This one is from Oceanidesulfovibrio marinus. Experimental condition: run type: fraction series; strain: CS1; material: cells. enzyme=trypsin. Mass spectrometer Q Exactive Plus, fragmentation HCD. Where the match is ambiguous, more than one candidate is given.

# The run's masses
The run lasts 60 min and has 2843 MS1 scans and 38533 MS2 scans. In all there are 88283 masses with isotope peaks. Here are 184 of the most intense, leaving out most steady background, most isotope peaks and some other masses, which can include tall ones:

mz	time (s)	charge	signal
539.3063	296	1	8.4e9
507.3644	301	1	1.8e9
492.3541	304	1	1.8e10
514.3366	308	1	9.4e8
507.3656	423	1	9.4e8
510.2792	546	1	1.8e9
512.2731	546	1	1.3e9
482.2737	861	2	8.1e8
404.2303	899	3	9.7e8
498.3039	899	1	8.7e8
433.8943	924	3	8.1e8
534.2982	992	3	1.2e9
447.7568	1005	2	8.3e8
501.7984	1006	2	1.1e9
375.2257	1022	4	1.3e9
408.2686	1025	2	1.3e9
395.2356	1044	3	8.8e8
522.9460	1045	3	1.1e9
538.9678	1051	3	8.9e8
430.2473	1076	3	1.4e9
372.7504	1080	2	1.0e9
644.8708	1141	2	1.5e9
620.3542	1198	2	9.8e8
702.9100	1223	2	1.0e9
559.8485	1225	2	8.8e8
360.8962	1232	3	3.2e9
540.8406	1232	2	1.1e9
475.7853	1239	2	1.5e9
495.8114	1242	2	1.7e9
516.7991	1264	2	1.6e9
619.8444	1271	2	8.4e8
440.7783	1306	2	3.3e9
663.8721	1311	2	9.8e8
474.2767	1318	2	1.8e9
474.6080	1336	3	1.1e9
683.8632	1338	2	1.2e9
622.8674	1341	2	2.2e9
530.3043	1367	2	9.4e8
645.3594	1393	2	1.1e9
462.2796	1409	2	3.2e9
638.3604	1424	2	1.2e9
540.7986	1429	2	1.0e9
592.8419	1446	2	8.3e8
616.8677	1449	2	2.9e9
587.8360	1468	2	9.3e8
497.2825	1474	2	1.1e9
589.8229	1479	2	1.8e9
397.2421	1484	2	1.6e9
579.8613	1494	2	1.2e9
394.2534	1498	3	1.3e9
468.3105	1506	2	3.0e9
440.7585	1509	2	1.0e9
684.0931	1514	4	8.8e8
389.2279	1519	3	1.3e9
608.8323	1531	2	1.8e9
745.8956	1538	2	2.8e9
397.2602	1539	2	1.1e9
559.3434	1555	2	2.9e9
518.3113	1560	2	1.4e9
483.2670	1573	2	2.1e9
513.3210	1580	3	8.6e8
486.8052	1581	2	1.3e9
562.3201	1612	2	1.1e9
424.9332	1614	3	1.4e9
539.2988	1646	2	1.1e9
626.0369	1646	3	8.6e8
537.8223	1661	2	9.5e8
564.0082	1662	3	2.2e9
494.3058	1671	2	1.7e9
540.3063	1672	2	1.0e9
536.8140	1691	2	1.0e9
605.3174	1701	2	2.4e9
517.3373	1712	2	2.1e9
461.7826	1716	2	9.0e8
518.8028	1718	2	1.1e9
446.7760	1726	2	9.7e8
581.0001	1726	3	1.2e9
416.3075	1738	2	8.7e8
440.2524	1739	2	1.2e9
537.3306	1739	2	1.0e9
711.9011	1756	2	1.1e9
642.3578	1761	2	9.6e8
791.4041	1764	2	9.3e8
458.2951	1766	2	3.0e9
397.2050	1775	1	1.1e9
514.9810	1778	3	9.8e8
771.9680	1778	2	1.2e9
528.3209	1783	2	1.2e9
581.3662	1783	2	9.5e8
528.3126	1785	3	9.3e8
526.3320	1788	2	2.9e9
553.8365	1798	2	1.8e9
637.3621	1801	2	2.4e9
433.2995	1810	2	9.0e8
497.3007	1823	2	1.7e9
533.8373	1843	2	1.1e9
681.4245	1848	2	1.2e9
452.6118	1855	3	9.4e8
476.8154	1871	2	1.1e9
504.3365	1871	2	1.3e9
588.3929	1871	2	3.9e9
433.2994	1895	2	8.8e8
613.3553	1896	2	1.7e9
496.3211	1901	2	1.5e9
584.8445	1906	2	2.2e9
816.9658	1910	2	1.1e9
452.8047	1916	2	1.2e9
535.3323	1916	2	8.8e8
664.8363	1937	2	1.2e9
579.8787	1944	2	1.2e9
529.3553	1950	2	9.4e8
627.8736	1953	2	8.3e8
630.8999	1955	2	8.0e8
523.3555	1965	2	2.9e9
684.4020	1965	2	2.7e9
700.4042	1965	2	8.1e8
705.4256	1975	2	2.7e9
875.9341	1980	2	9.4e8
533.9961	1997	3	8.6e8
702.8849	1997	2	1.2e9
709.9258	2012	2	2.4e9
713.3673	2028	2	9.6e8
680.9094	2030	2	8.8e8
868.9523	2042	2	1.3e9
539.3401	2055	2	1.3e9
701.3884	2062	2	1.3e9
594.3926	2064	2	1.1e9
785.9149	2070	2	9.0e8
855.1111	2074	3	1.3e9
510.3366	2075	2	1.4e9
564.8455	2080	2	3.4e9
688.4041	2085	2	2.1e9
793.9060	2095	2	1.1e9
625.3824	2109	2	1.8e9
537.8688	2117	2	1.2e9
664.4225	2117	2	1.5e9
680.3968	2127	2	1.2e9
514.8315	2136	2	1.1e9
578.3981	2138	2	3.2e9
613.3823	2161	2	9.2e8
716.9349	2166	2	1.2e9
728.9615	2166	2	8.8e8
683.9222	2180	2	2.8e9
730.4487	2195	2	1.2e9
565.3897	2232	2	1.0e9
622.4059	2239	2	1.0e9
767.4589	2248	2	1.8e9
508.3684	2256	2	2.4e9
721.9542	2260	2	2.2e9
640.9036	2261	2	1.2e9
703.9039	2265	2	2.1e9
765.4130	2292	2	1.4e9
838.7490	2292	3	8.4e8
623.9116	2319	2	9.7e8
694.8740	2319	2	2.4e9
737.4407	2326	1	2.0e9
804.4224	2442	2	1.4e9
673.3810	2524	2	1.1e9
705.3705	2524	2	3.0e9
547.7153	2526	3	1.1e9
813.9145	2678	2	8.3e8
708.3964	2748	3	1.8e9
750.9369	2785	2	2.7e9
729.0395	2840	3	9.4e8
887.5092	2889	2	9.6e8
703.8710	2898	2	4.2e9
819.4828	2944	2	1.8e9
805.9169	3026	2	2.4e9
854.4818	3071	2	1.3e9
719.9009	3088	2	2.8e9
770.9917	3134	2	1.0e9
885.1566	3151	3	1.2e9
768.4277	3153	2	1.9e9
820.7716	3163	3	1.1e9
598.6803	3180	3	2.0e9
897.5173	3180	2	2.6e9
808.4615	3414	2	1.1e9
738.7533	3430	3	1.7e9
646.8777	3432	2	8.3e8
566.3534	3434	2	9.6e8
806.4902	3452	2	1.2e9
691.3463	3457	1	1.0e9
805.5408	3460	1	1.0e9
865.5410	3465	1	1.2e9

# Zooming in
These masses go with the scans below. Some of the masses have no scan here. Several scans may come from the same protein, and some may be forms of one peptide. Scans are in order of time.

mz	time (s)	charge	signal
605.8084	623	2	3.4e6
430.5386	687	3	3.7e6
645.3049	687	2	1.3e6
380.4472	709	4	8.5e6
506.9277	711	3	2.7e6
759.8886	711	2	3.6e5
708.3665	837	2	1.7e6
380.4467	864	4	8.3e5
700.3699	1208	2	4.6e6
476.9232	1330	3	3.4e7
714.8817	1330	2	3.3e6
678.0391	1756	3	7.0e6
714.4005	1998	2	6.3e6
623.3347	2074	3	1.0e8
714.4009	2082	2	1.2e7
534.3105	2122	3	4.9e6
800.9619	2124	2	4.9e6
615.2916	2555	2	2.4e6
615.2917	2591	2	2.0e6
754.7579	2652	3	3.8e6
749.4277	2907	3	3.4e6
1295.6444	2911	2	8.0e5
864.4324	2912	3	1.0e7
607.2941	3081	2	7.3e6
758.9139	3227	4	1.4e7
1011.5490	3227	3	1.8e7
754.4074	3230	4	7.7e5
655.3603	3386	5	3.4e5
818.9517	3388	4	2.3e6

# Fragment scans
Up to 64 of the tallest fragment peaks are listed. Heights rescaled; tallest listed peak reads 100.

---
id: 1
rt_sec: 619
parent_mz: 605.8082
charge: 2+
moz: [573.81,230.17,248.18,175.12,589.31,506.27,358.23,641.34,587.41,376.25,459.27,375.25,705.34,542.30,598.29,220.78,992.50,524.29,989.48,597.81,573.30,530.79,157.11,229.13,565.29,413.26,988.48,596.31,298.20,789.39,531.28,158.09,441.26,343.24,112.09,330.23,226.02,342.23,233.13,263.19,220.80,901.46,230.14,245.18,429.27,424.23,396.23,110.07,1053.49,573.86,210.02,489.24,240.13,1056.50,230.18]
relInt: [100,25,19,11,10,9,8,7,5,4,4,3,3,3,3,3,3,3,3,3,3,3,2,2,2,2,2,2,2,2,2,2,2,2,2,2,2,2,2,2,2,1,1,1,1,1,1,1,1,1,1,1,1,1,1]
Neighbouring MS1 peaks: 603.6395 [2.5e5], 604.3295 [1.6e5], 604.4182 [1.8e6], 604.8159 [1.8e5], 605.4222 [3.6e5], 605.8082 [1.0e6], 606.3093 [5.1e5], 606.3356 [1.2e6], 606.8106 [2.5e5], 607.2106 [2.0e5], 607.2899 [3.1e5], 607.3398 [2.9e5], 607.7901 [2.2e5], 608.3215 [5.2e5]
Explained peaks:
* 112.09 = Imm-R-NH3
* 157.11 = y1-H2O
* 158.09 = y1-NH3
* 175.12 = y1
* 229.13 = y2-NH3
* 230.17 = cleaved tag
* 330.23 = a1
* 358.23 = b1
* 429.27 = b2
* 489.24 = y4-NH3
* 506.27 = y4
* 573.81 = parent-CH4SO²⁺
* 641.34 = b4-CH4SO
* 705.34 = b4
* 789.39 = y7-CH4SO
* 901.46 = b6-CH4SO
Best match: (+229.16)-QAM(+15.99)EPYAR - high, 90%
Source protein: Type I-E CRISPR-associated protein Cse1/CasA (casA, A0ABX6NCD6)

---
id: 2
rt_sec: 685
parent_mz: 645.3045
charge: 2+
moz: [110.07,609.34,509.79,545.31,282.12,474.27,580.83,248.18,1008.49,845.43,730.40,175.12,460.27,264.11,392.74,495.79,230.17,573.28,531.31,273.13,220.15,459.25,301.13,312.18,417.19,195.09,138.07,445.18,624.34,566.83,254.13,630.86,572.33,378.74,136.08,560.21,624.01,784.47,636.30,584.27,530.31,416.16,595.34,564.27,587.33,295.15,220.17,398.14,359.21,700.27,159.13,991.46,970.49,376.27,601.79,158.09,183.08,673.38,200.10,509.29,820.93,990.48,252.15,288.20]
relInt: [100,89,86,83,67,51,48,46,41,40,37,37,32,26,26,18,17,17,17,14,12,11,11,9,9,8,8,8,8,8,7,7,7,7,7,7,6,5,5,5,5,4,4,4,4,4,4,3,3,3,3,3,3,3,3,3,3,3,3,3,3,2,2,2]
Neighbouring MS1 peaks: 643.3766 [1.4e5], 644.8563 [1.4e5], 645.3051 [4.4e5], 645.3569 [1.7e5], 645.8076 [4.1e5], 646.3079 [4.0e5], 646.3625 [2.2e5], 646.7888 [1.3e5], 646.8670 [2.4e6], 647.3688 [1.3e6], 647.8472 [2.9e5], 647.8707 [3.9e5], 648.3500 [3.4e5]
Explained peaks:
* 110.07 = Imm-H
* 136.08 = Imm-Y
* 158.09 = y1-NH3
* 175.12 = y1
* 195.09 = internal-GH
* 254.13 = a3
* 264.11 = b3-H2O
* 273.13 = internal-HY-CO
* 282.12 = b3
* 295.15 = y2-NH3
* 301.13 = internal-HY
* 312.18 = y2
* 416.16 = internal-HYD
* 417.19 = a4
* 445.18 = b4
* 459.25 = y3
* 560.21 = b5
* 564.27 = y9-H2O²⁺
* 572.33 = y4
* 573.28 = y9²⁺
* 601.79 = y10²⁺
* 636.30 = parent-H2O²⁺
* 673.38 = y5
* 700.27 = b7-H2O
* 730.40 = y6
* 845.43 = y7
* 990.48 = y8-H2O
* 991.46 = y8-NH3
* 1008.49 = y8
Best match: SGHYDGTIFHR - very high, 99%
Source protein: Peptidyl-prolyl cis-trans isomerase (DQK91_13700, A0A6P1ZFC3)

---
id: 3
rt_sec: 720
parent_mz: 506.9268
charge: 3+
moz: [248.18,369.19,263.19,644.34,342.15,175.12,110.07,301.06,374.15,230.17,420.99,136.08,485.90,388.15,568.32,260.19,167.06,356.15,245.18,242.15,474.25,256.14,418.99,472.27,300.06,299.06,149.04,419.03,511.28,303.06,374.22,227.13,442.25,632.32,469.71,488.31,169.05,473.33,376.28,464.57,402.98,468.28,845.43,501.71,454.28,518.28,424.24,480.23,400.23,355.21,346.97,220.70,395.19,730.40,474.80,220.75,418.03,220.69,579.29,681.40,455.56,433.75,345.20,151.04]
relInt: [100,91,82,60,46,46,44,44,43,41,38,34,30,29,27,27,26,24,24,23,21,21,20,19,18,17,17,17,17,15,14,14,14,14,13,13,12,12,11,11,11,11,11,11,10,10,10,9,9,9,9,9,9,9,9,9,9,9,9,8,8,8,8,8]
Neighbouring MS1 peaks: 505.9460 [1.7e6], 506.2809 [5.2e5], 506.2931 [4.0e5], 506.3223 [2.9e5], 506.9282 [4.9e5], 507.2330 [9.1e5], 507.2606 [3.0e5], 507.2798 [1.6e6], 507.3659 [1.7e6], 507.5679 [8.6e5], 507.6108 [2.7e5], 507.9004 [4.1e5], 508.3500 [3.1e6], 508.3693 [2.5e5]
Compared with scan 2, the neutral mass is about 229.16 Da heavier. The peaks in common include that scan's y1, y6 and y7. Moved by the same mass: scan 2's b3 to 511.28.
Explained peaks:
* 110.07 = Imm-H
* 136.08 = Imm-Y
* 175.12 = y1
* 230.17 = cleaved tag
* 256.14 = b3²⁺
* 374.22 = b2
* 395.19 = b5²⁺
* 511.28 = b3
* 730.40 = y6
* 845.43 = y7
Best match: (+229.16)-SGHYDGTIFHR - high, 90%
Source protein: Peptidyl-prolyl cis-trans isomerase (DQK91_13700, A0A6P1ZFC3)

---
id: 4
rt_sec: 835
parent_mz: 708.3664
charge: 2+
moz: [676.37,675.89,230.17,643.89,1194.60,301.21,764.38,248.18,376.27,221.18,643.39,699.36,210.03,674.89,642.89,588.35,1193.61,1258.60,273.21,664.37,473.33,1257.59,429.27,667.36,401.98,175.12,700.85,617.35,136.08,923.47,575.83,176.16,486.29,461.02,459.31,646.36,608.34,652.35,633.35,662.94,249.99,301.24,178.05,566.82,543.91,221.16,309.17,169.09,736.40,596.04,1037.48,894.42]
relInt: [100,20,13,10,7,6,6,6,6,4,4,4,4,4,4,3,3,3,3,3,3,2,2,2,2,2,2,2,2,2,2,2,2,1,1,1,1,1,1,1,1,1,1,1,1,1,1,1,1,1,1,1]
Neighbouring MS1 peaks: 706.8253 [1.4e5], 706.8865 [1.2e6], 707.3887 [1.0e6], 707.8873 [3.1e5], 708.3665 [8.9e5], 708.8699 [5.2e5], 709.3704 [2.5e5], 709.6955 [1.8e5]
Explained peaks:
* 136.08 = Imm-Y
* 230.17 = cleaved tag
* 273.21 = a1
* 301.21 = b1
* 376.27 = y1
* 429.27 = b2
* 459.31 = y2-CH4SO
* 486.29 = b3
* 588.35 = y3-CH4SO
* 652.35 = y3
* 676.37 = parent-CH4SO²⁺
* 699.36 = parent-H2O²⁺
* 764.38 = b5
* 923.47 = y6-CH4SO
Best match: (+229.16)-AQGYDEM(+15.99)K(+229.16) - low, 55%
Source protein: Arylsulfatase (E8L03_07205, A0ABX6NNJ0), if the peptide is right

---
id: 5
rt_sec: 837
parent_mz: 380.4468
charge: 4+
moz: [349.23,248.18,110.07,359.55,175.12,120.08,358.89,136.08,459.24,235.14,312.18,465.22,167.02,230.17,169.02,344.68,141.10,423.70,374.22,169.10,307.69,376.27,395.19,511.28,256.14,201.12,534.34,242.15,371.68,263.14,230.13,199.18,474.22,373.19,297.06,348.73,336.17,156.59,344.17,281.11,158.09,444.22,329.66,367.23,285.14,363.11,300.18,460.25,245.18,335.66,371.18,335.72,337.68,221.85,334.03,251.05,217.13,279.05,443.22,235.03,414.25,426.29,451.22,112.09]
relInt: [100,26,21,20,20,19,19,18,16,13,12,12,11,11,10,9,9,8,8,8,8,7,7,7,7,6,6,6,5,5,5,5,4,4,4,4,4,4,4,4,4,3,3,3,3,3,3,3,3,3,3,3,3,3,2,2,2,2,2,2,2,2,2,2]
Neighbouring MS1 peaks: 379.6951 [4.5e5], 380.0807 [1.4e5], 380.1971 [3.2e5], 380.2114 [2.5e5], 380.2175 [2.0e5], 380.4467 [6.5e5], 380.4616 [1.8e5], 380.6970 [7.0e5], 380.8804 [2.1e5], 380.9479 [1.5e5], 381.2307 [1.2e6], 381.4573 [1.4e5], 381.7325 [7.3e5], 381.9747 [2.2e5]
The same neutral mass as scan 3, at another charge, but 2 min later. The peaks in common include that scan's b2, b3, b3²⁺, b5²⁺ and y1.
Explained peaks:
* 110.07 = Imm-H
* 112.09 = Imm-R-NH3
* 120.08 = Imm-F
* 136.08 = Imm-Y
* 156.59 = y2²⁺
* 158.09 = y1-NH3
* 175.12 = y1
* 230.13 = y3²⁺
* 230.17 = cleaved tag
* 256.14 = b3²⁺
* 312.18 = y2
* 337.68 = b4²⁺
* 374.22 = b2
* 395.19 = b5²⁺
* 423.70 = b6²⁺
* 459.24 = y3
* 465.22 = b7-H2O²⁺
* 474.22 = b7²⁺
* 511.28 = b3
Best match: (+229.16)-SGHYDGTIFHR - very high, 99%
Source protein: Peptidyl-prolyl cis-trans isomerase (DQK91_13700, A0A6P1ZFC3)

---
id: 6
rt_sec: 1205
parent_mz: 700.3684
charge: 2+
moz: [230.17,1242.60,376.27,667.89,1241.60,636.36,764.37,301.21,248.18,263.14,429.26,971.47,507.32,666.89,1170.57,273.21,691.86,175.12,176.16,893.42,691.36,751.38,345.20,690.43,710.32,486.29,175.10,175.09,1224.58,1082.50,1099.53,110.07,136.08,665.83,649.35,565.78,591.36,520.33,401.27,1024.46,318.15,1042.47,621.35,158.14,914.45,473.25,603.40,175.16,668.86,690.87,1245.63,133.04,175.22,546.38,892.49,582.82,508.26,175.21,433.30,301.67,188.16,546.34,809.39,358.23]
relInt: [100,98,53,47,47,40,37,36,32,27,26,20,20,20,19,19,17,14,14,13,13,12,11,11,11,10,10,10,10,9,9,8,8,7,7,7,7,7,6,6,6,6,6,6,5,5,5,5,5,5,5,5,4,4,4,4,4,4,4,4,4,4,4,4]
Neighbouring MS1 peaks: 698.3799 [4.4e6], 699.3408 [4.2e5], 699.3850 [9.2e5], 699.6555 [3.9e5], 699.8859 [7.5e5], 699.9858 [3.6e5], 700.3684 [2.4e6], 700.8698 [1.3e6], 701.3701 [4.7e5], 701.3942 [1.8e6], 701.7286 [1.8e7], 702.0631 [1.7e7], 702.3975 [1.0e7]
Explained peaks:
* 136.08 = Imm-Y
* 230.17 = cleaved tag
* 273.21 = a1
* 301.21 = b1
* 376.27 = y1
* 401.27 = a2
* 429.26 = b2
* 486.29 = b3
* 507.32 = y2
* 621.35 = a4
* 636.36 = y3
* 649.35 = b4
* 691.36 = parent-H2O²⁺
* 691.86 = parent-NH3²⁺
* 751.38 = y4
* 764.37 = b5
* 893.42 = b6
* 914.45 = y5
* 971.47 = y6
* 1024.46 = b7
* 1082.50 = y7-NH3
* 1099.53 = y7
Best match: (+229.16)-AQGYDEMK(+229.16) - very high, 99%
Source protein: Arylsulfatase (E8L03_07205, A0ABX6NNJ0)

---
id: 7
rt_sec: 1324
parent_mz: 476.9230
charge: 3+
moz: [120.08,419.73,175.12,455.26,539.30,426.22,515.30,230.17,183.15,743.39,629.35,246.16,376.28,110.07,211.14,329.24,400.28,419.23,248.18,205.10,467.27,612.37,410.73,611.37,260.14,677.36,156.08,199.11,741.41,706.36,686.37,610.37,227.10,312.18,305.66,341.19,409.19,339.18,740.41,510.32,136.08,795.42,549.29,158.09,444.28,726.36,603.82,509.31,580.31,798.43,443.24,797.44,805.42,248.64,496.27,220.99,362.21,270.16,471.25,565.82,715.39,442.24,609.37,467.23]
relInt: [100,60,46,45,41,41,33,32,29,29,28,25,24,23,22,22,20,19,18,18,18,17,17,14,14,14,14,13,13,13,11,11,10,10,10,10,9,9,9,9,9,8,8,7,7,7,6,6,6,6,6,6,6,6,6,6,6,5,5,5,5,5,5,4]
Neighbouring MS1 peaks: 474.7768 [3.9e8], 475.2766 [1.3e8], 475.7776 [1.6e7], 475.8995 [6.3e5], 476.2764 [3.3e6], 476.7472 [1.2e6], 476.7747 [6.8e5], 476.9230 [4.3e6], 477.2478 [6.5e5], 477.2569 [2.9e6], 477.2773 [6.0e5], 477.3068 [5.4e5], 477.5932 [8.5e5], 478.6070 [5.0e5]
Explained peaks:
* 110.07 = Imm-H
* 120.08 = Imm-F
* 158.09 = y1-NH3
* 175.12 = y1
* 230.17 = cleaved tag
* 270.16 = y4²⁺
* 312.18 = y2
* 329.24 = b1
* 400.28 = b2
* 409.19 = y3-NH3
* 426.22 = y3
* 471.25 = parent-NH3³⁺
* 515.30 = b3
* 539.30 = y4
* 629.35 = b4
* 686.37 = y5
* 715.39 = a5
* 726.36 = b5-NH3
* 743.39 = b5
Best match: (+229.16)-VADNNFLNHR - very high, 99%
Source protein: Peptidyl-prolyl cis-trans isomerase (DQK91_13700, A0A6P1ZFC3)

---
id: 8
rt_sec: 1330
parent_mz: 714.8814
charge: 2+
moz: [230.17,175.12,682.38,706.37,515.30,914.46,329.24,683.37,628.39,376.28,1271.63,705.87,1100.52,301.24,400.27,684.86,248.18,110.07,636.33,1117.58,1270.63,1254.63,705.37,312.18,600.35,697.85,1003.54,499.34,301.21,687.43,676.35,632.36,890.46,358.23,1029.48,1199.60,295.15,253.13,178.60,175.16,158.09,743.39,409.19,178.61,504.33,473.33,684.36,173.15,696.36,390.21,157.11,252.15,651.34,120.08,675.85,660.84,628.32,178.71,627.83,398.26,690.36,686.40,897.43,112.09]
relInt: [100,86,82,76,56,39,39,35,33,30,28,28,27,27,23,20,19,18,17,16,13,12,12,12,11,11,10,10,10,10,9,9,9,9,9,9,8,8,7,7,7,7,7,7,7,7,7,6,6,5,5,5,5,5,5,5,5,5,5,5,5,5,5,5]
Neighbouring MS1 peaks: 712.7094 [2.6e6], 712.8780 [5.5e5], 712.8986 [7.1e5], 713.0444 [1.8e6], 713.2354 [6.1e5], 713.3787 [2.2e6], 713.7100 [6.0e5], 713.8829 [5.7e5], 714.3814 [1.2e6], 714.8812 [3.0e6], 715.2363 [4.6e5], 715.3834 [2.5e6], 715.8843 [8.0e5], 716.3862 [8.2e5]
The same neutral mass as scan 7, in a different charge state and at about the same time. Shared peaks include that scan's b1, b2, b3, b5, y1 and y2.
Explained peaks:
* 110.07 = Imm-H
* 112.09 = Imm-R-NH3
* 120.08 = Imm-F
* 157.11 = y1-H2O
* 158.09 = y1-NH3
* 175.12 = y1
* 230.17 = cleaved tag
* 295.15 = y2-NH3
* 301.24 = a1
* 312.18 = y2
* 329.24 = b1
* 400.27 = b2
* 409.19 = y3-NH3
* 515.30 = b3
* 627.83 = b9²⁺
* 628.32 = b9²⁺ iso1
* 705.87 = parent-H2O²⁺
* 706.37 = parent-NH3²⁺
* 743.39 = b5
* 890.46 = b6
* 897.43 = y7-NH3
* 914.46 = y7
* 1003.54 = b7
* 1029.48 = y8
* 1100.52 = y9
* 1117.58 = b8
* 1254.63 = b9
Best match: (+229.16)-VADNNFLNHR - very high, 99%
Source protein: Peptidyl-prolyl cis-trans isomerase (DQK91_13700, A0A6P1ZFC3)

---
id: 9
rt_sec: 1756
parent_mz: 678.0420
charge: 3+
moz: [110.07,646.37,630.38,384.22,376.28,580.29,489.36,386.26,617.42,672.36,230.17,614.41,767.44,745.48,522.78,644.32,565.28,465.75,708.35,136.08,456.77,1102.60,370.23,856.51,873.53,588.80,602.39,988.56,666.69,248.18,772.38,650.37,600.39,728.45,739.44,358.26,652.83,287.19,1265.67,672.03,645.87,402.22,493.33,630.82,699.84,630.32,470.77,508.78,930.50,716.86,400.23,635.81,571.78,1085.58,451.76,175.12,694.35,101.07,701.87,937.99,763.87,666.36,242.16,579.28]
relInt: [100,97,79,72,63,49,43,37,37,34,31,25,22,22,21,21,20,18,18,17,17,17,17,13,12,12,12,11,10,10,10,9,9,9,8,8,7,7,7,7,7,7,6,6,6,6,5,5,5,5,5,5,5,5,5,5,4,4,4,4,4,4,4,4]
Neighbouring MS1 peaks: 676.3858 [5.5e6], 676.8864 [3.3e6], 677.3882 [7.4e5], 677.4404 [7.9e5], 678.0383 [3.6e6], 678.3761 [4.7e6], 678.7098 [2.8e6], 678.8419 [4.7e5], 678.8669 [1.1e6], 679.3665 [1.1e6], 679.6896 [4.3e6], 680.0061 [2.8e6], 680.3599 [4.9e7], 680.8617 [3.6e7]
Explained peaks:
* 101.07 = Imm-Q
* 110.07 = Imm-H
* 136.08 = Imm-Y
* 230.17 = cleaved tag
* 287.19 = b1
* 358.26 = a2
* 376.28 = y1
* 384.22 = b5²⁺
* 386.26 = b2
* 465.75 = b6²⁺
* 489.36 = y2
* 522.78 = b7²⁺
* 571.78 = b8-NH3²⁺
* 580.29 = b8²⁺
* 600.39 = y3-NH3
* 602.39 = a4
* 617.42 = y3
* 630.38 = b4
* 635.81 = b9-NH3²⁺
* 644.32 = b9²⁺
* 672.03 = parent-H2O³⁺
* 672.36 = parent-NH3³⁺
* 699.84 = b10-NH3²⁺
* 701.87 = y9²⁺
* 708.35 = b10²⁺
* 728.45 = y4-NH3
* 739.44 = a5
* 745.48 = y4
* 763.87 = b11-NH3²⁺
* 767.44 = b5
* 772.38 = b11²⁺
* 856.51 = y5-NH3
* 873.53 = y5
* 930.50 = b6
* 988.56 = y6
* 1085.58 = y7-NH3
* 1102.60 = y7
* 1265.67 = y8
Best match: (+229.16)-GVPFHYNDQQQLK(+229.16) - very high, 99%
Source protein: Flagellar P-ring protein (flgI, A0ABX6NJ21)

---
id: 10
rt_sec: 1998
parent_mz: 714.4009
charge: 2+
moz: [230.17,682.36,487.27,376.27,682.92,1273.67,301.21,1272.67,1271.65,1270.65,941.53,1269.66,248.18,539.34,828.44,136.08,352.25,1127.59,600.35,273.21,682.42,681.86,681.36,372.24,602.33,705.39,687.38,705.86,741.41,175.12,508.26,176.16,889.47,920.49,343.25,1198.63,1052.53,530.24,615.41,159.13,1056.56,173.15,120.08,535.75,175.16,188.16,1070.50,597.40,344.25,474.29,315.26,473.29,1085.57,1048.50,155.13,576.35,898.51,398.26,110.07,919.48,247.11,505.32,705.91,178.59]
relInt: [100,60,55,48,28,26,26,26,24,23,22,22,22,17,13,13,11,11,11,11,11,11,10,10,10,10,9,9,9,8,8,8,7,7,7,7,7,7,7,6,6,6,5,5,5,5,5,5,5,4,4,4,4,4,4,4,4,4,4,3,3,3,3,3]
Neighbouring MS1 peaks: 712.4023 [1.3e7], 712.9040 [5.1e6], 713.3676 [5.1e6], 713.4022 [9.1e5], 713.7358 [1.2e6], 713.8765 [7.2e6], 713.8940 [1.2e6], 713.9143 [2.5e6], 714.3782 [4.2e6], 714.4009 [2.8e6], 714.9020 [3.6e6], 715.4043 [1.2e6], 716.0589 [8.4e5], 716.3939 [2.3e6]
Explained peaks:
* 136.08 = Imm-Y
* 230.17 = cleaved tag
* 273.21 = a1
* 301.21 = b1
* 344.25 = a2
* 372.24 = b2
* 376.27 = y1
* 487.27 = b3
* 539.34 = y2
* 600.35 = b4
* 705.39 = parent-H2O²⁺
* 741.41 = y3
* 828.44 = y4
* 889.47 = b6
* 941.53 = y5
* 1052.53 = b7
* 1056.56 = y6
* 1127.59 = y7
Best match: (+229.16)-AADLSW(+15.99)YK(+229.16) - high, 90%
Source protein: Cytochrome C (DQK91_08520, A0A6P1ZLI2)

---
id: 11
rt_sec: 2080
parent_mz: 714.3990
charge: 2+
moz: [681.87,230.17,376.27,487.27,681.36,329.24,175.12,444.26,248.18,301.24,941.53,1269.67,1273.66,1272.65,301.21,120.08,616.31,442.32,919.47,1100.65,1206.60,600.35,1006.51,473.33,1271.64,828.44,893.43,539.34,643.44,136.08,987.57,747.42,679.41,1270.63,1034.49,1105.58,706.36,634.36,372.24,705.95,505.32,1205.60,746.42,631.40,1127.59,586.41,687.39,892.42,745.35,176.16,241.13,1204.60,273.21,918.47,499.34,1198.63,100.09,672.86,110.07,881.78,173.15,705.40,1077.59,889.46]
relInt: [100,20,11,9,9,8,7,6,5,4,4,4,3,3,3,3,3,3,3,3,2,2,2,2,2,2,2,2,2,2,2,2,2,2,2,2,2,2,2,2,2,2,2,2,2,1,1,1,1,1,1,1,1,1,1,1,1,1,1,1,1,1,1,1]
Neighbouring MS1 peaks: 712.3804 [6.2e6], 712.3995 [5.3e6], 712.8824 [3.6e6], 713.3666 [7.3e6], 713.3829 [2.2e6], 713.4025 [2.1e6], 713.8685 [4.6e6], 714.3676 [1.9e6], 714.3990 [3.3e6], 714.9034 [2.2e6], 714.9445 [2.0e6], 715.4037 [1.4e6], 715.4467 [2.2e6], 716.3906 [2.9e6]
Same precursor as scan 10. Shared peaks include scan 10's b3, b4, b6, y1, y2, y4, y5 and y7.
Explained peaks:
* 136.08 = Imm-Y
* 230.17 = cleaved tag
* 273.21 = a1
* 301.21 = b1
* 372.24 = b2
* 376.27 = y1
* 487.27 = b3
* 539.34 = y2
* 600.35 = b4
* 687.39 = b5
* 705.40 = parent-H2O²⁺
* 828.44 = y4
* 889.46 = b6
* 941.53 = y5
* 1127.59 = y7
Best match: (+229.16)-AADLSW(+15.99)YK(+229.16) - high, 90%
Source protein: Cytochrome C (DQK91_08520, A0A6P1ZLI2)

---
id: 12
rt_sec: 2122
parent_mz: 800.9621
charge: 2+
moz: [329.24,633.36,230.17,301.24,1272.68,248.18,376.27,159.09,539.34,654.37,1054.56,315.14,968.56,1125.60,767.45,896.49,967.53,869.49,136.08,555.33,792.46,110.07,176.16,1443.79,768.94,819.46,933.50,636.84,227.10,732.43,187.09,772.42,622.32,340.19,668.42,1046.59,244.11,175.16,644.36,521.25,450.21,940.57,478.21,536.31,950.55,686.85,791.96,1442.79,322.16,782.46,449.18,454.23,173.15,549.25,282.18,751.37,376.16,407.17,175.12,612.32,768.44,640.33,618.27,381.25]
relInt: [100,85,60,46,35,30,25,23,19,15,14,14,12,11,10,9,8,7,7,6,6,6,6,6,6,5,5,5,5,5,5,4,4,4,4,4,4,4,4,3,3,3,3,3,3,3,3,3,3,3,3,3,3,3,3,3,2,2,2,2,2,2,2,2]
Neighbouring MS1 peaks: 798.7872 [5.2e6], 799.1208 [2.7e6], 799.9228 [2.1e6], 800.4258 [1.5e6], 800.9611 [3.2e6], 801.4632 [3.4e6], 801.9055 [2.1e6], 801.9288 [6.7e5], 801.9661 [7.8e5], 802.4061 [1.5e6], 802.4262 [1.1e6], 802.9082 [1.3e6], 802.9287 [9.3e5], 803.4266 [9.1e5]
Explained peaks:
* 227.10 = internal-PE
* 230.17 = cleaved tag
* 301.24 = a1
* 329.24 = b1
* 340.19 = internal-PEL
* 376.27 = y1
* 454.23 = internal-PELN
* 536.31 = y2
* 555.33 = b3
* 633.36 = y3
* 636.84 = y9²⁺
* 640.33 = internal-PELNSV
* 668.42 = b4
* 732.43 = y4
* 782.46 = b5
* 791.96 = parent-H2O²⁺
* 819.46 = y5
* 869.49 = b6
* 933.50 = y6
* 940.57 = a7
* 950.55 = b7-H2O
* 968.56 = b7
* 1046.59 = y7
* 1272.68 = y9
Best match: (+229.16)-VPELNSVPC(+57.02)K(+229.16) - very high, 99%
Source protein: Universal stress protein (E8L03_13975, A0ABX6NJS2)

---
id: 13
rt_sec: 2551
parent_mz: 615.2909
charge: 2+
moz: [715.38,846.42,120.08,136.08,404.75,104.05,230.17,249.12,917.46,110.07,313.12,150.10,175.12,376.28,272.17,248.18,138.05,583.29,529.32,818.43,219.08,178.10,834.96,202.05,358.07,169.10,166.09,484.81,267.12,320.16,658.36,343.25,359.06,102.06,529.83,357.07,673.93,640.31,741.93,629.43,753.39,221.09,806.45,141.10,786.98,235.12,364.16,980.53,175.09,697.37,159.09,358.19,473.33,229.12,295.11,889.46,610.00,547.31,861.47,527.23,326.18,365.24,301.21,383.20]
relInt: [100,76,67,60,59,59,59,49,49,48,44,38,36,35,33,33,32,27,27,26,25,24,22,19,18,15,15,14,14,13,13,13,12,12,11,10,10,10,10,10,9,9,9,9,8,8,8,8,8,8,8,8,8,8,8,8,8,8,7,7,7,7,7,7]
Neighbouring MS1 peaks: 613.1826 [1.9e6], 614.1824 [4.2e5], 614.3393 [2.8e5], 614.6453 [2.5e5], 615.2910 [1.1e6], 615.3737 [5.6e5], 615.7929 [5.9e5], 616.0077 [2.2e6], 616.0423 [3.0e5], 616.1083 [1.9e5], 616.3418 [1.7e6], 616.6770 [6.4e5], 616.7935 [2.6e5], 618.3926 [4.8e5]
Explained peaks:
* 102.06 = Imm-E
* 104.05 = Imm-M
* 120.08 = Imm-F
* 166.09 = y1
* 230.17 = cleaved tag
* 249.12 = y2-CH4SO
* 295.11 = y2-H2O
* 313.12 = y2
* 320.16 = y3-CH4SO
* 343.25 = b1
* 529.32 = b3
* 583.29 = parent-CH4SO²⁺
* 658.36 = b4
* 697.37 = b5-H2O
* 715.38 = b5
* 818.43 = a6
* 846.42 = b6
* 889.46 = a7
* 917.46 = b7
Best match: (+229.16)-LADEGMAM(+15.99)F - very high, 99%
Source protein: Arylsulfatase (E8L03_07205, A0ABX6NNJ0)

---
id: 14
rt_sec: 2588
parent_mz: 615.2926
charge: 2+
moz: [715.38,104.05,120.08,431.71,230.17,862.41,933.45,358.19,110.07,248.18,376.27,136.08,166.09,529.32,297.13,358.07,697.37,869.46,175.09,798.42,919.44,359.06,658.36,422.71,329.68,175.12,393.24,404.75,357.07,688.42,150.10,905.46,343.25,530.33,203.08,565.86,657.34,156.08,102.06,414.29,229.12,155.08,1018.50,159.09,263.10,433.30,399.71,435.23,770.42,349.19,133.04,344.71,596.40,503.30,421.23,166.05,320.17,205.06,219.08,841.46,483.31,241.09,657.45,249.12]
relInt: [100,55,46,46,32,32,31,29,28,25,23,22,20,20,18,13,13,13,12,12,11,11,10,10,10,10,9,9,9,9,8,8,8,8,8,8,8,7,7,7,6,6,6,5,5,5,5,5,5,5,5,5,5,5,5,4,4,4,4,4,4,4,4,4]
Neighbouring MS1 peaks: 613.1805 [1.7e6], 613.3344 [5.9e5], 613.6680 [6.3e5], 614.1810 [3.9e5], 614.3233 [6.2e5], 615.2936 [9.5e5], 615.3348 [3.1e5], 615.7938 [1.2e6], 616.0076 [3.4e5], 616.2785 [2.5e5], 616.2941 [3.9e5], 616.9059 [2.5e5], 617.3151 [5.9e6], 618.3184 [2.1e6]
Same precursor as scan 13. A modification may sit on another residue here, which would move the fragments between the two sites. Recurring here: that scan's b1, b3, b4, b5 and y1.
Explained peaks:
* 102.06 = Imm-E
* 104.05 = Imm-M
* 120.08 = Imm-F
* 166.09 = y1
* 175.09 = internal-AM-CO
* 203.08 = internal-AM
* 205.06 = internal-GM(+15.99)
* 219.08 = internal-M(+15.99)A
* 230.17 = cleaved tag
* 297.13 = y2
* 343.25 = b1
* 414.29 = b2
* 529.32 = b3
* 658.36 = b4
* 697.37 = b5-H2O
* 715.38 = b5
* 798.42 = b6-CH4SO
* 862.41 = b6
* 869.46 = b7-CH4SO
* 905.46 = a7
* 933.45 = b7
Best match: (+229.16)-LADEGM(+15.99)AMF - very high, 99%
Source protein: Arylsulfatase (E8L03_07205, A0ABX6NNJ0)

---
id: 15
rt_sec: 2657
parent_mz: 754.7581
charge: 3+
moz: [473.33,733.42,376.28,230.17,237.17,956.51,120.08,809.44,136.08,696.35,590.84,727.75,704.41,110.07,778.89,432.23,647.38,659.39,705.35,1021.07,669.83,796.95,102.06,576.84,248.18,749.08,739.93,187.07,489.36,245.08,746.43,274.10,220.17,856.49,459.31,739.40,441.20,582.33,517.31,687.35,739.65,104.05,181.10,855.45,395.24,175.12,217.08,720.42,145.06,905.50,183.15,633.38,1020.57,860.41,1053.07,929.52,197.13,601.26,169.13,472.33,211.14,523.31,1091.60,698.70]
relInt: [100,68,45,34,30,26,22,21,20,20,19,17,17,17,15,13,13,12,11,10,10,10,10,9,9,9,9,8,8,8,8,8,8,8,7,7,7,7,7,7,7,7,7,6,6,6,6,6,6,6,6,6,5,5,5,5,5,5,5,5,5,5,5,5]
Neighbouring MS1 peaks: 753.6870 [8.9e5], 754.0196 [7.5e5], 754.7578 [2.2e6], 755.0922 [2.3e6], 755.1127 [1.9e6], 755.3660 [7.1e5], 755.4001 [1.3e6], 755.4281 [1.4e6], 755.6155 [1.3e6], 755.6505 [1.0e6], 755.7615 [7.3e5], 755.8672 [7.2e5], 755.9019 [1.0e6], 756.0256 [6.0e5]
Explained peaks:
* 104.05 = Imm-M
* 120.08 = Imm-F
* 230.17 = cleaved tag
* 376.28 = y1
* 395.24 = b3²⁺
* 432.23 = b2
* 459.31 = y2-CH4SO
* 517.31 = b5²⁺
* 523.31 = y2
* 582.33 = b6-NH3²⁺
* 590.84 = b6²⁺
* 647.38 = b7²⁺
* 704.41 = b8²⁺
* 720.42 = y4-CH4SO
* 733.42 = parent-CH4SO³⁺
* 739.93 = b9²⁺
* 749.08 = parent-NH3³⁺
* 796.95 = b10²⁺
* 905.50 = y6-CH4SO
Best match: (+229.16)-SDK(+229.16)PFFINANFM(+15.99)K(+229.16) - very high, 99%
Source protein: Arylsulfatase (E8L03_07205, A0ABX6NNJ0)

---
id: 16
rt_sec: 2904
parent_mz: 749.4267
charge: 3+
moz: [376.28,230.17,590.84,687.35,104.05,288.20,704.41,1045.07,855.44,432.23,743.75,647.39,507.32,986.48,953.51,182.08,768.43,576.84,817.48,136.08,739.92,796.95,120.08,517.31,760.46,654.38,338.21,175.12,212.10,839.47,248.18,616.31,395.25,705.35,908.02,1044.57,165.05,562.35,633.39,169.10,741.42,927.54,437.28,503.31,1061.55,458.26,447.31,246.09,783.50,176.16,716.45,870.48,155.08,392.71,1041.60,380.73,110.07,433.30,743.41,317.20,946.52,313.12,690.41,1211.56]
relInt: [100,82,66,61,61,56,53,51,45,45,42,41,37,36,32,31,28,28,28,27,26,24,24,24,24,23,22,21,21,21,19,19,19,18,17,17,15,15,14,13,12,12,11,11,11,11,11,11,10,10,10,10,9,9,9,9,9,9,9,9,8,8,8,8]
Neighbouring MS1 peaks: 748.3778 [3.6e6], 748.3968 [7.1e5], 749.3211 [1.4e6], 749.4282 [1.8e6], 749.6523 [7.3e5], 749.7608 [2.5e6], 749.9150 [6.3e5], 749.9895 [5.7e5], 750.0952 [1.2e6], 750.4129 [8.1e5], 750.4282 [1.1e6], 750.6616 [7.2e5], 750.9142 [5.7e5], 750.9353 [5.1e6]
Against scan 15, this peptide measures about 15.99 Da lighter. Recurring here: that scan's b3²⁺, b5²⁺, b6²⁺, b7²⁺, b8²⁺, b9²⁺, b10²⁺ and y1. Moved by the same mass: that scan's y2 to 507.32.
Explained peaks:
* 104.05 = Imm-M
* 120.08 = Imm-F
* 230.17 = cleaved tag
* 317.20 = b1
* 376.28 = y1
* 395.25 = b3²⁺
* 432.23 = b2
* 507.32 = y2
* 517.31 = b5²⁺
* 590.84 = b6²⁺
* 647.39 = b7²⁺
* 654.38 = y3
* 704.41 = b8²⁺
* 739.92 = b9²⁺
* 743.41 = parent-H2O³⁺
* 743.75 = parent-NH3³⁺
* 768.43 = y4
* 796.95 = b10²⁺
* 839.47 = y5
* 870.48 = b11²⁺
* 908.02 = y11²⁺
* 953.51 = y6
Best match: (+229.16)-SDK(+229.16)PFFINANFMK(+229.16) - very high, 99%
Source protein: Arylsulfatase (E8L03_07205, A0ABX6NNJ0)

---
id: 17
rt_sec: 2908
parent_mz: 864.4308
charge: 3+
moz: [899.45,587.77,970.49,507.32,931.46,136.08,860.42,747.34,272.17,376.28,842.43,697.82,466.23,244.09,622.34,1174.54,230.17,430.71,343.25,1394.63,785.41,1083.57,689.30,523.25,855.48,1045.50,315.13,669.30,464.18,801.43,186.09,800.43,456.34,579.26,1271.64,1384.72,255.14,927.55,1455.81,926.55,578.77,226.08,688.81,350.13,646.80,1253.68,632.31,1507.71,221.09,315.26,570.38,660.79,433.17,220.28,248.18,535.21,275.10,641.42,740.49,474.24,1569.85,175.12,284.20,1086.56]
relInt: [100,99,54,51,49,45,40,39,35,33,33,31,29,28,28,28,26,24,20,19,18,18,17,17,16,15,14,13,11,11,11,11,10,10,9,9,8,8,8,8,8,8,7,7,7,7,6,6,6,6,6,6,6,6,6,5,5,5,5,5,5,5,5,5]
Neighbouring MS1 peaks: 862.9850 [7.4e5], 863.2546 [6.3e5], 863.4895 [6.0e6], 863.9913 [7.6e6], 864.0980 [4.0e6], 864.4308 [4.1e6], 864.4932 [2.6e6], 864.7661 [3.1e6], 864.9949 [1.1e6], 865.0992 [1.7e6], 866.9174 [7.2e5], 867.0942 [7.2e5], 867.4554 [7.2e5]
Explained peaks:
* 136.08 = Imm-Y
* 186.09 = internal-AN
* 221.09 = internal-YG
* 226.08 = internal-NE-H2O
* 230.17 = cleaved tag
* 244.09 = internal-NE
* 284.20 = internal-GLL
* 315.13 = internal-ANE
* 350.13 = internal-EYG
* 376.28 = y1
* 464.18 = internal-NEYG
* 474.24 = b2
* 507.32 = y2
* 622.34 = y3
* 632.31 = b4
* 747.34 = b5
* 785.41 = y4
* 842.43 = y5
* 860.42 = b6
* 899.45 = y6
* 931.46 = b7
* 970.49 = y7
* 1045.50 = b8
* 1083.57 = y8
* 1174.54 = b9
* 1253.68 = y10
* 1394.63 = b11
* 1507.71 = b12
Best match: (+229.16)-EDSADIANEYGLLAGGYDMK(+229.16) as its M+1 isotope - very high, 99%
Source protein: Type I-E CRISPR-associated protein Cse1/CasA (casA, A0ABX6NCD6)

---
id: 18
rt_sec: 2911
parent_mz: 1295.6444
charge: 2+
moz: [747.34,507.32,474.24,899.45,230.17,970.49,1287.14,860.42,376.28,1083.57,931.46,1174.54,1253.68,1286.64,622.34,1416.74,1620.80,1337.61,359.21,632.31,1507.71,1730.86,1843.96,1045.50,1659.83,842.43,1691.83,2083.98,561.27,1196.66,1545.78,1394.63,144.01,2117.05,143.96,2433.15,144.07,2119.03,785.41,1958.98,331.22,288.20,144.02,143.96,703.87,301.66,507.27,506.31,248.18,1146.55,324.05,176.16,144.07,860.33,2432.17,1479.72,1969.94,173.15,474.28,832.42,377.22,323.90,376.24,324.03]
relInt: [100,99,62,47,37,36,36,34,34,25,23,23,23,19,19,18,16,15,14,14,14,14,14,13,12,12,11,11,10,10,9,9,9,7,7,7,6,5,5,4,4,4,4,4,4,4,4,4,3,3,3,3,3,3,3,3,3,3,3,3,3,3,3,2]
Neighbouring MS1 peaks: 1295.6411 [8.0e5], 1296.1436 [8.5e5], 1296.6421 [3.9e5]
Explained peaks:
* 230.17 = cleaved tag
* 331.22 = a1
* 359.21 = b1
* 376.28 = y1
* 474.24 = b2
* 507.32 = y2
* 561.27 = b3
* 622.34 = y3
* 632.31 = b4
* 747.34 = b5
* 785.41 = y4
* 832.42 = a6
* 842.43 = y5
* 860.42 = b6
* 899.45 = y6
* 931.46 = b7
* 970.49 = y7
* 1045.50 = b8
* 1083.57 = y8
* 1146.55 = a9
* 1174.54 = b9
* 1196.66 = y9
* 1253.68 = y10
* 1286.64 = parent-H2O²⁺
* 1287.14 = parent-NH3²⁺
* 1337.61 = b10
* 1394.63 = b11
* 1416.74 = y11
* 1479.72 = a12
* 1507.71 = b12
* 1545.78 = y12
* 1620.80 = b13
* 1659.83 = y13
* 1691.83 = b14
* 1730.86 = y14
* 1843.96 = y15
* 1958.98 = y16
* 2083.98 = b18
* 2117.05 = y18
Best match: (+229.16)-EDSADIANEYGLLAGGYDMK(+229.16) - very high, 99%
Source protein: Type I-E CRISPR-associated protein Cse1/CasA (casA, A0ABX6NCD6)

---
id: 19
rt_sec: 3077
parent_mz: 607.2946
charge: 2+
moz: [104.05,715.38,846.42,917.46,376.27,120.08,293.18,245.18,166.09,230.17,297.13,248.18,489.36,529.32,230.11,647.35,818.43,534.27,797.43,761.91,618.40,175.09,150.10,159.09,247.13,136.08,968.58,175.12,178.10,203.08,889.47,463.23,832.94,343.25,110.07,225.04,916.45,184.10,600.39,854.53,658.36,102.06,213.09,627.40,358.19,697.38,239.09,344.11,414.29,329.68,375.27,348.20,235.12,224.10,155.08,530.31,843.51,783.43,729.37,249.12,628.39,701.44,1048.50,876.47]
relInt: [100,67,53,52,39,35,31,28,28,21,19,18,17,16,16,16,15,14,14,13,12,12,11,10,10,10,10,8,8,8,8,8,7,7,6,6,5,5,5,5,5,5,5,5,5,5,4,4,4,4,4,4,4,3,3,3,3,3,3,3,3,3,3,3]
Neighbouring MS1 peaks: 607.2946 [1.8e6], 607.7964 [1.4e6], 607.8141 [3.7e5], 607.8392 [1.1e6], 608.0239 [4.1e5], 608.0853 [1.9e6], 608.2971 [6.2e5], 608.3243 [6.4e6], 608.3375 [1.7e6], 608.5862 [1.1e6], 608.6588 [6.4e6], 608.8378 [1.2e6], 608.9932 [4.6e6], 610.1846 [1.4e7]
Relative to scan 13, the neutral mass is about 15.99 Da lighter. Shared peaks include scan 13's b1, b3, b4, b5, b6, b7 and y1. Shifted by that mass: that scan's y2 to 297.13.
Explained peaks:
* 102.06 = Imm-E
* 104.05 = Imm-M
* 120.08 = Imm-F
* 166.09 = y1
* 175.09 = internal-MA-CO
* 203.08 = internal-MA
* 230.17 = cleaved tag
* 297.13 = y2
* 343.25 = b1
* 414.29 = b2
* 529.32 = b3
* 658.36 = b4
* 715.38 = b5
* 818.43 = a6
* 846.42 = b6
* 889.47 = a7
* 917.46 = b7
* 1048.50 = b8
Best match: (+229.16)-LADEGMAMF - very high, 99%
Source protein: Arylsulfatase (E8L03_07205, A0ABX6NNJ0)

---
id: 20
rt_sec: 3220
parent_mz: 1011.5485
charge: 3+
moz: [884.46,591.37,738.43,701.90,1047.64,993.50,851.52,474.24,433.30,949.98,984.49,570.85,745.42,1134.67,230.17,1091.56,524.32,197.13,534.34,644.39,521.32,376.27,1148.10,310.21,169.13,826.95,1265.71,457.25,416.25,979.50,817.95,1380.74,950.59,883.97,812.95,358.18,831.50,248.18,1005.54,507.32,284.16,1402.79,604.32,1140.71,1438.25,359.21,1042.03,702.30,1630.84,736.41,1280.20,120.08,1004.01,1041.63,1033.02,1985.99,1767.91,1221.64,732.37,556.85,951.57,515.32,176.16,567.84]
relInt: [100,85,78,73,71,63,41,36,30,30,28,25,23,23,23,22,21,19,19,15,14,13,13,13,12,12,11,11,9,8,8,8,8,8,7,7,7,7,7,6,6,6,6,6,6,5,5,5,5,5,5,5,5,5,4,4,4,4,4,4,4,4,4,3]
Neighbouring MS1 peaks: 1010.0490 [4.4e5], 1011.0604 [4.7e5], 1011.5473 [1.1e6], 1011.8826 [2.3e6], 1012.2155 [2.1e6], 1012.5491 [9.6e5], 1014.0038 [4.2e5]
Explained peaks:
* 120.08 = Imm-F
* 169.13 = internal-PV-CO
* 197.13 = internal-PV
* 230.17 = cleaved tag
* 284.16 = internal-SPV
* 310.21 = internal-PIV
* 359.21 = b1
* 376.27 = y1
* 416.25 = b3²⁺
* 433.30 = y2
* 474.24 = b2
* 515.32 = y8-H2O²⁺
* 521.32 = b5²⁺
* 524.32 = y8²⁺
* 534.34 = y3
* 567.84 = y9²⁺
* 570.85 = b6²⁺
* 591.37 = y4
* 644.39 = b7²⁺
* 701.90 = b8²⁺
* 736.41 = b9-H2O²⁺
* 738.43 = y5
* 745.42 = b9²⁺
* 817.95 = b10-H2O²⁺
* 826.95 = b10²⁺
* 831.50 = b3
* 851.52 = y6
* 884.46 = b11²⁺
* 949.98 = b12²⁺
* 950.59 = y7
* 984.49 = b13-H2O²⁺
* 993.50 = b13²⁺
* 1005.54 = parent-H2O³⁺
* 1033.02 = b14-H2O²⁺
* 1041.63 = b5
* 1042.03 = b14²⁺
* 1047.64 = y8
* 1091.56 = b15²⁺
* 1134.67 = y9
* 1140.71 = b6
* 1148.10 = b16²⁺
* 1221.64 = b17²⁺
* 1265.71 = y10
* 1280.20 = y19²⁺
* 1380.74 = y11
* 1402.79 = b8
* 1630.84 = y13
* 1767.91 = b11
* 1985.99 = b13
Best match: (+229.16)-EDK(+229.16)PIVFDSYDMSPVLFGTGK(+229.16) - very high, 99%
Source protein: Arylsulfatase (E8L03_07205, A0ABX6NNJ0)

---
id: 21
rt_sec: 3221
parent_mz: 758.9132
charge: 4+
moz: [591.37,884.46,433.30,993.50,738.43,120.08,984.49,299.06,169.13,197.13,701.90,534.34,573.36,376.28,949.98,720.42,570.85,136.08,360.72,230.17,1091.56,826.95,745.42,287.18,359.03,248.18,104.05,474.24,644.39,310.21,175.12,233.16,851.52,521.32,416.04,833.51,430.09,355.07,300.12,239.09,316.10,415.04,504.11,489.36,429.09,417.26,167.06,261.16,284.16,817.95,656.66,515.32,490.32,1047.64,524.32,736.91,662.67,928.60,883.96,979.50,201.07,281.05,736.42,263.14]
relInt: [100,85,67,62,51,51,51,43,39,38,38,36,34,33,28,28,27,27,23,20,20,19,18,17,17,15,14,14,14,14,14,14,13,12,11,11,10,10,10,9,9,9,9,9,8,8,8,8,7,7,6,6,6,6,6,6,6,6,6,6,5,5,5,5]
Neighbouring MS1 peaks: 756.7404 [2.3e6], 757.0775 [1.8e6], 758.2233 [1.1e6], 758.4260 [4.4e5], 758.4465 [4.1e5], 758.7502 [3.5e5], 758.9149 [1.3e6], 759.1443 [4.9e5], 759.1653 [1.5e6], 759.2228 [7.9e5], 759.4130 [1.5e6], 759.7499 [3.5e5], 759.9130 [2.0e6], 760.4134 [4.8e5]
Same neutral mass as scan 20, in a different charge state and at about the same time. Shared peaks include that scan's y1, y2, y3, y4, y5, y6, y8 and y8²⁺.
Explained peaks:
* 104.05 = Imm-M
* 120.08 = Imm-F
* 136.08 = Imm-Y
* 169.13 = internal-PV-CO
* 197.13 = internal-PV
* 230.17 = cleaved tag
* 233.16 = internal-LF-CO
* 261.16 = internal-LF
* 284.16 = internal-SPV
* 287.18 = y4-H2O²⁺
* 310.21 = internal-PIV
* 360.72 = y5-H2O²⁺
* 376.28 = y1
* 417.26 = y6-H2O²⁺
* 433.30 = y2
* 474.24 = b2
* 515.32 = y8-H2O²⁺
* 521.32 = b5²⁺
* 524.32 = y8²⁺
* 534.34 = y3
* 570.85 = b6²⁺
* 573.36 = y4-H2O
* 591.37 = y4
* 644.39 = b7²⁺
* 701.90 = b8²⁺
* 720.42 = y5-H2O
* 736.42 = b9-H2O²⁺
* 736.91 = b9-H2O²⁺ iso1
* 738.43 = y5
* 745.42 = b9²⁺
* 817.95 = b10-H2O²⁺
* 826.95 = b10²⁺
* 833.51 = y6-H2O
* 851.52 = y6
* 884.46 = b11²⁺
* 949.98 = b12²⁺
* 984.49 = b13-H2O²⁺
* 993.50 = b13²⁺
* 1047.64 = y8
* 1091.56 = b15²⁺
Best match: (+229.16)-EDK(+229.16)PIVFDSYDMSPVLFGTGK(+229.16) - very high, 99%
Source protein: Arylsulfatase (E8L03_07205, A0ABX6NNJ0)

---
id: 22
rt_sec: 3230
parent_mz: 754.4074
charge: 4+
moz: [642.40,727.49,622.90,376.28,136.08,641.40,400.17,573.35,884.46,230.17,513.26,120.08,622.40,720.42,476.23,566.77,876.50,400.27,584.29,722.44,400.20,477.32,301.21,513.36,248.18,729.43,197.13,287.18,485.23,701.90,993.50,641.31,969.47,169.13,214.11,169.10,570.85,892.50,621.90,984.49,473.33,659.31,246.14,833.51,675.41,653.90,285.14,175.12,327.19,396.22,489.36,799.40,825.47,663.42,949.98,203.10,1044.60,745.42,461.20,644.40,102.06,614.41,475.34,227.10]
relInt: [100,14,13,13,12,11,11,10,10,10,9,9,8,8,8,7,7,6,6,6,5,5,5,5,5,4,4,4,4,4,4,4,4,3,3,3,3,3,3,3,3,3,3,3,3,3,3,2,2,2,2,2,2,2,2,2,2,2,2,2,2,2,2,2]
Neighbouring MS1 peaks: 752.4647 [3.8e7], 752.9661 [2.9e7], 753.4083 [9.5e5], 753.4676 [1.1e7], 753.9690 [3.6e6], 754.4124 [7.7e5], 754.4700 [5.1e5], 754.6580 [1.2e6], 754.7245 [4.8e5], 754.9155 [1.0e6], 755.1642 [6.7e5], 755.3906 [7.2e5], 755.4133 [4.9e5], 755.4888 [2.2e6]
Relative to scan 20, this peptide measures about 18.02 Da lighter. Shared peaks include scan 20's b6²⁺, b8²⁺, b9²⁺, b11²⁺, b12²⁺, b13²⁺ and y1. Shifted by that mass: scan 20's y4 to 573.35, y5 to 720.42, y6 to 833.51.
Explained peaks:
* 102.06 = Imm-E
* 120.08 = Imm-F
* 136.08 = Imm-Y
* 230.17 = cleaved tag
* 287.18 = y4²⁺
* 376.28 = y1
* 570.85 = b6²⁺
* 573.35 = y4
* 701.90 = b8²⁺
* 720.42 = y5
* 745.42 = b9²⁺
* 833.51 = y6
* 884.46 = b11²⁺
* 949.98 = b12²⁺
* 984.49 = b13-H2O²⁺
* 993.50 = b13²⁺
Best match: (+229.16)-EDK(+229.16)PIVFDSYDMSPVLFGT(-18.01)GK(+229.16) - high, 85%
Source protein: Arylsulfatase (E8L03_07205, A0ABX6NNJ0)

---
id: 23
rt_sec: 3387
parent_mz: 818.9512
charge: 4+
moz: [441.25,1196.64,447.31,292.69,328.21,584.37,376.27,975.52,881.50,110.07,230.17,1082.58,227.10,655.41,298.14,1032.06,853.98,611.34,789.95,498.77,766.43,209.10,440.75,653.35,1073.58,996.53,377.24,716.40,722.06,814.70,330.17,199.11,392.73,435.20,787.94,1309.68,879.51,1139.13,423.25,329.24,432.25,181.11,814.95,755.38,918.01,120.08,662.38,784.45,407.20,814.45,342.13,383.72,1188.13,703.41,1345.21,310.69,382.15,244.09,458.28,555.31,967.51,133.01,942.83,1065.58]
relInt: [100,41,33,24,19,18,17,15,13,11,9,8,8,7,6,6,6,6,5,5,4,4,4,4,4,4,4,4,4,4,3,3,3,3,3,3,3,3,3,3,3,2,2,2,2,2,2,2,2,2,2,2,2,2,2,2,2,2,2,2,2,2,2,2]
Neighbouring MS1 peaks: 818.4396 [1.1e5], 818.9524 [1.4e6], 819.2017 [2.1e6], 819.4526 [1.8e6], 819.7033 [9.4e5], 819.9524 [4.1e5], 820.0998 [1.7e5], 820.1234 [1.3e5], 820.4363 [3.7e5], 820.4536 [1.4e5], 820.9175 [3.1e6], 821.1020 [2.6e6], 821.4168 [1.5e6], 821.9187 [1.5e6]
Explained peaks:
* 110.07 = Imm-H
* 120.08 = Imm-F
* 181.11 = internal-AH-CO
* 199.11 = internal-PE-CO
* 209.10 = internal-AH
* 227.10 = internal-PE
* 230.17 = cleaved tag
* 244.09 = internal-QD
* 292.69 = y3²⁺
* 298.14 = internal-PEA
* 328.21 = y4²⁺
* 330.17 = internal-DLT
* 342.13 = internal-DPE
* 376.27 = y1
* 377.24 = b1
* 383.72 = y5-H2O²⁺
* 392.73 = y5²⁺
* 432.25 = y6-H2O²⁺
* 435.20 = internal-PEAH
* 441.25 = y6²⁺
* 447.31 = y2
* 498.77 = y7²⁺
* 555.31 = y8²⁺
* 584.37 = y3
* 611.34 = b8²⁺
* 653.35 = b3
* 655.41 = y4
* 662.38 = y10²⁺
* 766.43 = b4
* 784.45 = y5
* 789.95 = b11²⁺
* 814.45 = parent-H2O⁴⁺
* 814.70 = parent-NH3⁴⁺
* 814.95 = parent-NH3⁴⁺ iso1
* 853.98 = b12²⁺
* 879.51 = b5
* 881.50 = y6
* 918.01 = b13²⁺
* 942.83 = b22³⁺
* 975.52 = b14²⁺
* 996.53 = y7
* 1032.06 = b15²⁺
* 1065.58 = b7
* 1073.58 = b16-H2O²⁺
* 1082.58 = b16²⁺
* 1139.13 = b17²⁺
* 1188.13 = b18-NH3²⁺
* 1196.64 = b18²⁺
* 1309.68 = b20²⁺
* 1345.21 = b21²⁺
Best match: (+229.16)-FFELLGERPLFQQDLTLDPEAHAK(+229.16) - very high, 99%
Source protein: Type I-E CRISPR-associated protein Cse1/CasA (casA, A0ABX6NCD6)

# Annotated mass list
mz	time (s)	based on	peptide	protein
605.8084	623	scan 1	(+229.16)-QAM(+15.99)EPYAR	casA
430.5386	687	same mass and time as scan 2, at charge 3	SGHYDGTIFHR	Peptidyl-prolyl cis-trans isomerase (A0A6P1ZFC3)
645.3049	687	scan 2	SGHYDGTIFHR	Peptidyl-prolyl cis-trans isomerase (A0A6P1ZFC3)
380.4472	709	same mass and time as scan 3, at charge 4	(+229.16)-SGHYDGTIFHR	Peptidyl-prolyl cis-trans isomerase (A0A6P1ZFC3)
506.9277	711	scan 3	(+229.16)-SGHYDGTIFHR	Peptidyl-prolyl cis-trans isomerase (A0A6P1ZFC3)
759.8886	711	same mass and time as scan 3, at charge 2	(+229.16)-SGHYDGTIFHR	Peptidyl-prolyl cis-trans isomerase (A0A6P1ZFC3)
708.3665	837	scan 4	(+229.16)-AQGYDEM(+15.99)K(+229.16) (uncertain)	Arylsulfatase (A0ABX6NNJ0), if the peptide is right
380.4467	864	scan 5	(+229.16)-SGHYDGTIFHR	Peptidyl-prolyl cis-trans isomerase (A0A6P1ZFC3)
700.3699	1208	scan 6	(+229.16)-AQGYDEMK(+229.16)	Arylsulfatase (A0ABX6NNJ0)
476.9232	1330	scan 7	(+229.16)-VADNNFLNHR	Peptidyl-prolyl cis-trans isomerase (A0A6P1ZFC3)
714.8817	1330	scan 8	(+229.16)-VADNNFLNHR	Peptidyl-prolyl cis-trans isomerase (A0A6P1ZFC3)
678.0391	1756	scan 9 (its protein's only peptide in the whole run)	(+229.16)-GVPFHYNDQQQLK(+229.16)	flgI (rests on one peptide)
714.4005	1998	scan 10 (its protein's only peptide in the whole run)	(+229.16)-AADLSW(+15.99)YK(+229.16)	Cytochrome C (A0A6P1ZLI2) (rests on one peptide)
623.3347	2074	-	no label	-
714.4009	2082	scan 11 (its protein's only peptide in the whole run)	(+229.16)-AADLSW(+15.99)YK(+229.16)	Cytochrome C (A0A6P1ZLI2) (rests on one peptide)
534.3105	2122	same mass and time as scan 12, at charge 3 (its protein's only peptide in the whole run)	(+229.16)-VPELNSVPC(+57.02)K(+229.16)	Universal stress protein (A0ABX6NJS2) (rests on one peptide)
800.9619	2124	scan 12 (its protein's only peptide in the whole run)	(+229.16)-VPELNSVPC(+57.02)K(+229.16)	Universal stress protein (A0ABX6NJS2) (rests on one peptide)
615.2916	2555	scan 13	(+229.16)-LADEGMAM(+15.99)F	Arylsulfatase (A0ABX6NNJ0)
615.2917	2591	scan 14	(+229.16)-LADEGM(+15.99)AMF	Arylsulfatase (A0ABX6NNJ0)
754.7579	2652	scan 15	(+229.16)-SDK(+229.16)PFFINANFM(+15.99)K(+229.16)	Arylsulfatase (A0ABX6NNJ0)
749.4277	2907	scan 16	(+229.16)-SDK(+229.16)PFFINANFMK(+229.16)	Arylsulfatase (A0ABX6NNJ0)
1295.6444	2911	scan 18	(+229.16)-EDSADIANEYGLLAGGYDMK(+229.16)	casA
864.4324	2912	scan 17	(+229.16)-EDSADIANEYGLLAGGYDMK(+229.16) as its M+1 isotope	casA
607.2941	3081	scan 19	(+229.16)-LADEGMAMF	Arylsulfatase (A0ABX6NNJ0)
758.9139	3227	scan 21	(+229.16)-EDK(+229.16)PIVFDSYDMSPVLFGTGK(+229.16)	Arylsulfatase (A0ABX6NNJ0)
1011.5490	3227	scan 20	(+229.16)-EDK(+229.16)PIVFDSYDMSPVLFGTGK(+229.16)	Arylsulfatase (A0ABX6NNJ0)
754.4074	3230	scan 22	(+229.16)-EDK(+229.16)PIVFDSYDMSPVLFGT(-18.01)GK(+229.16)	Arylsulfatase (A0ABX6NNJ0)
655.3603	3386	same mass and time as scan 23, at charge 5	(+229.16)-FFELLGERPLFQQDLTLDPEAHAK(+229.16)	casA
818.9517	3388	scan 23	(+229.16)-FFELLGERPLFQQDLTLDPEAHAK(+229.16)	casA

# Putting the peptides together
- Scans 1, 17, 18 and 23: 3 peptides of Type I-E CRISPR-associated protein Cse1/CasA (casA, A0ABX6NCD6). These scans cover residues 84-115 and 341-360 of its 525 residues.
- Scans 2, 3, 5, 7 and 8: 2 peptides of Peptidyl-prolyl cis-trans isomerase (DQK91_13700, A0A6P1ZFC3). These scans cover residues 33-43 and 102-111 of its 168 residues.
- Scans 6, 13, 14, 15, 16, 19, 20, 21 and 22: 4 peptides of Arylsulfatase (E8L03_07205, A0ABX6NNJ0). These scans cover residues 62-70, 144-151, 238-250 and 378-398 of its 544 residues. Scan 4 may belong here too.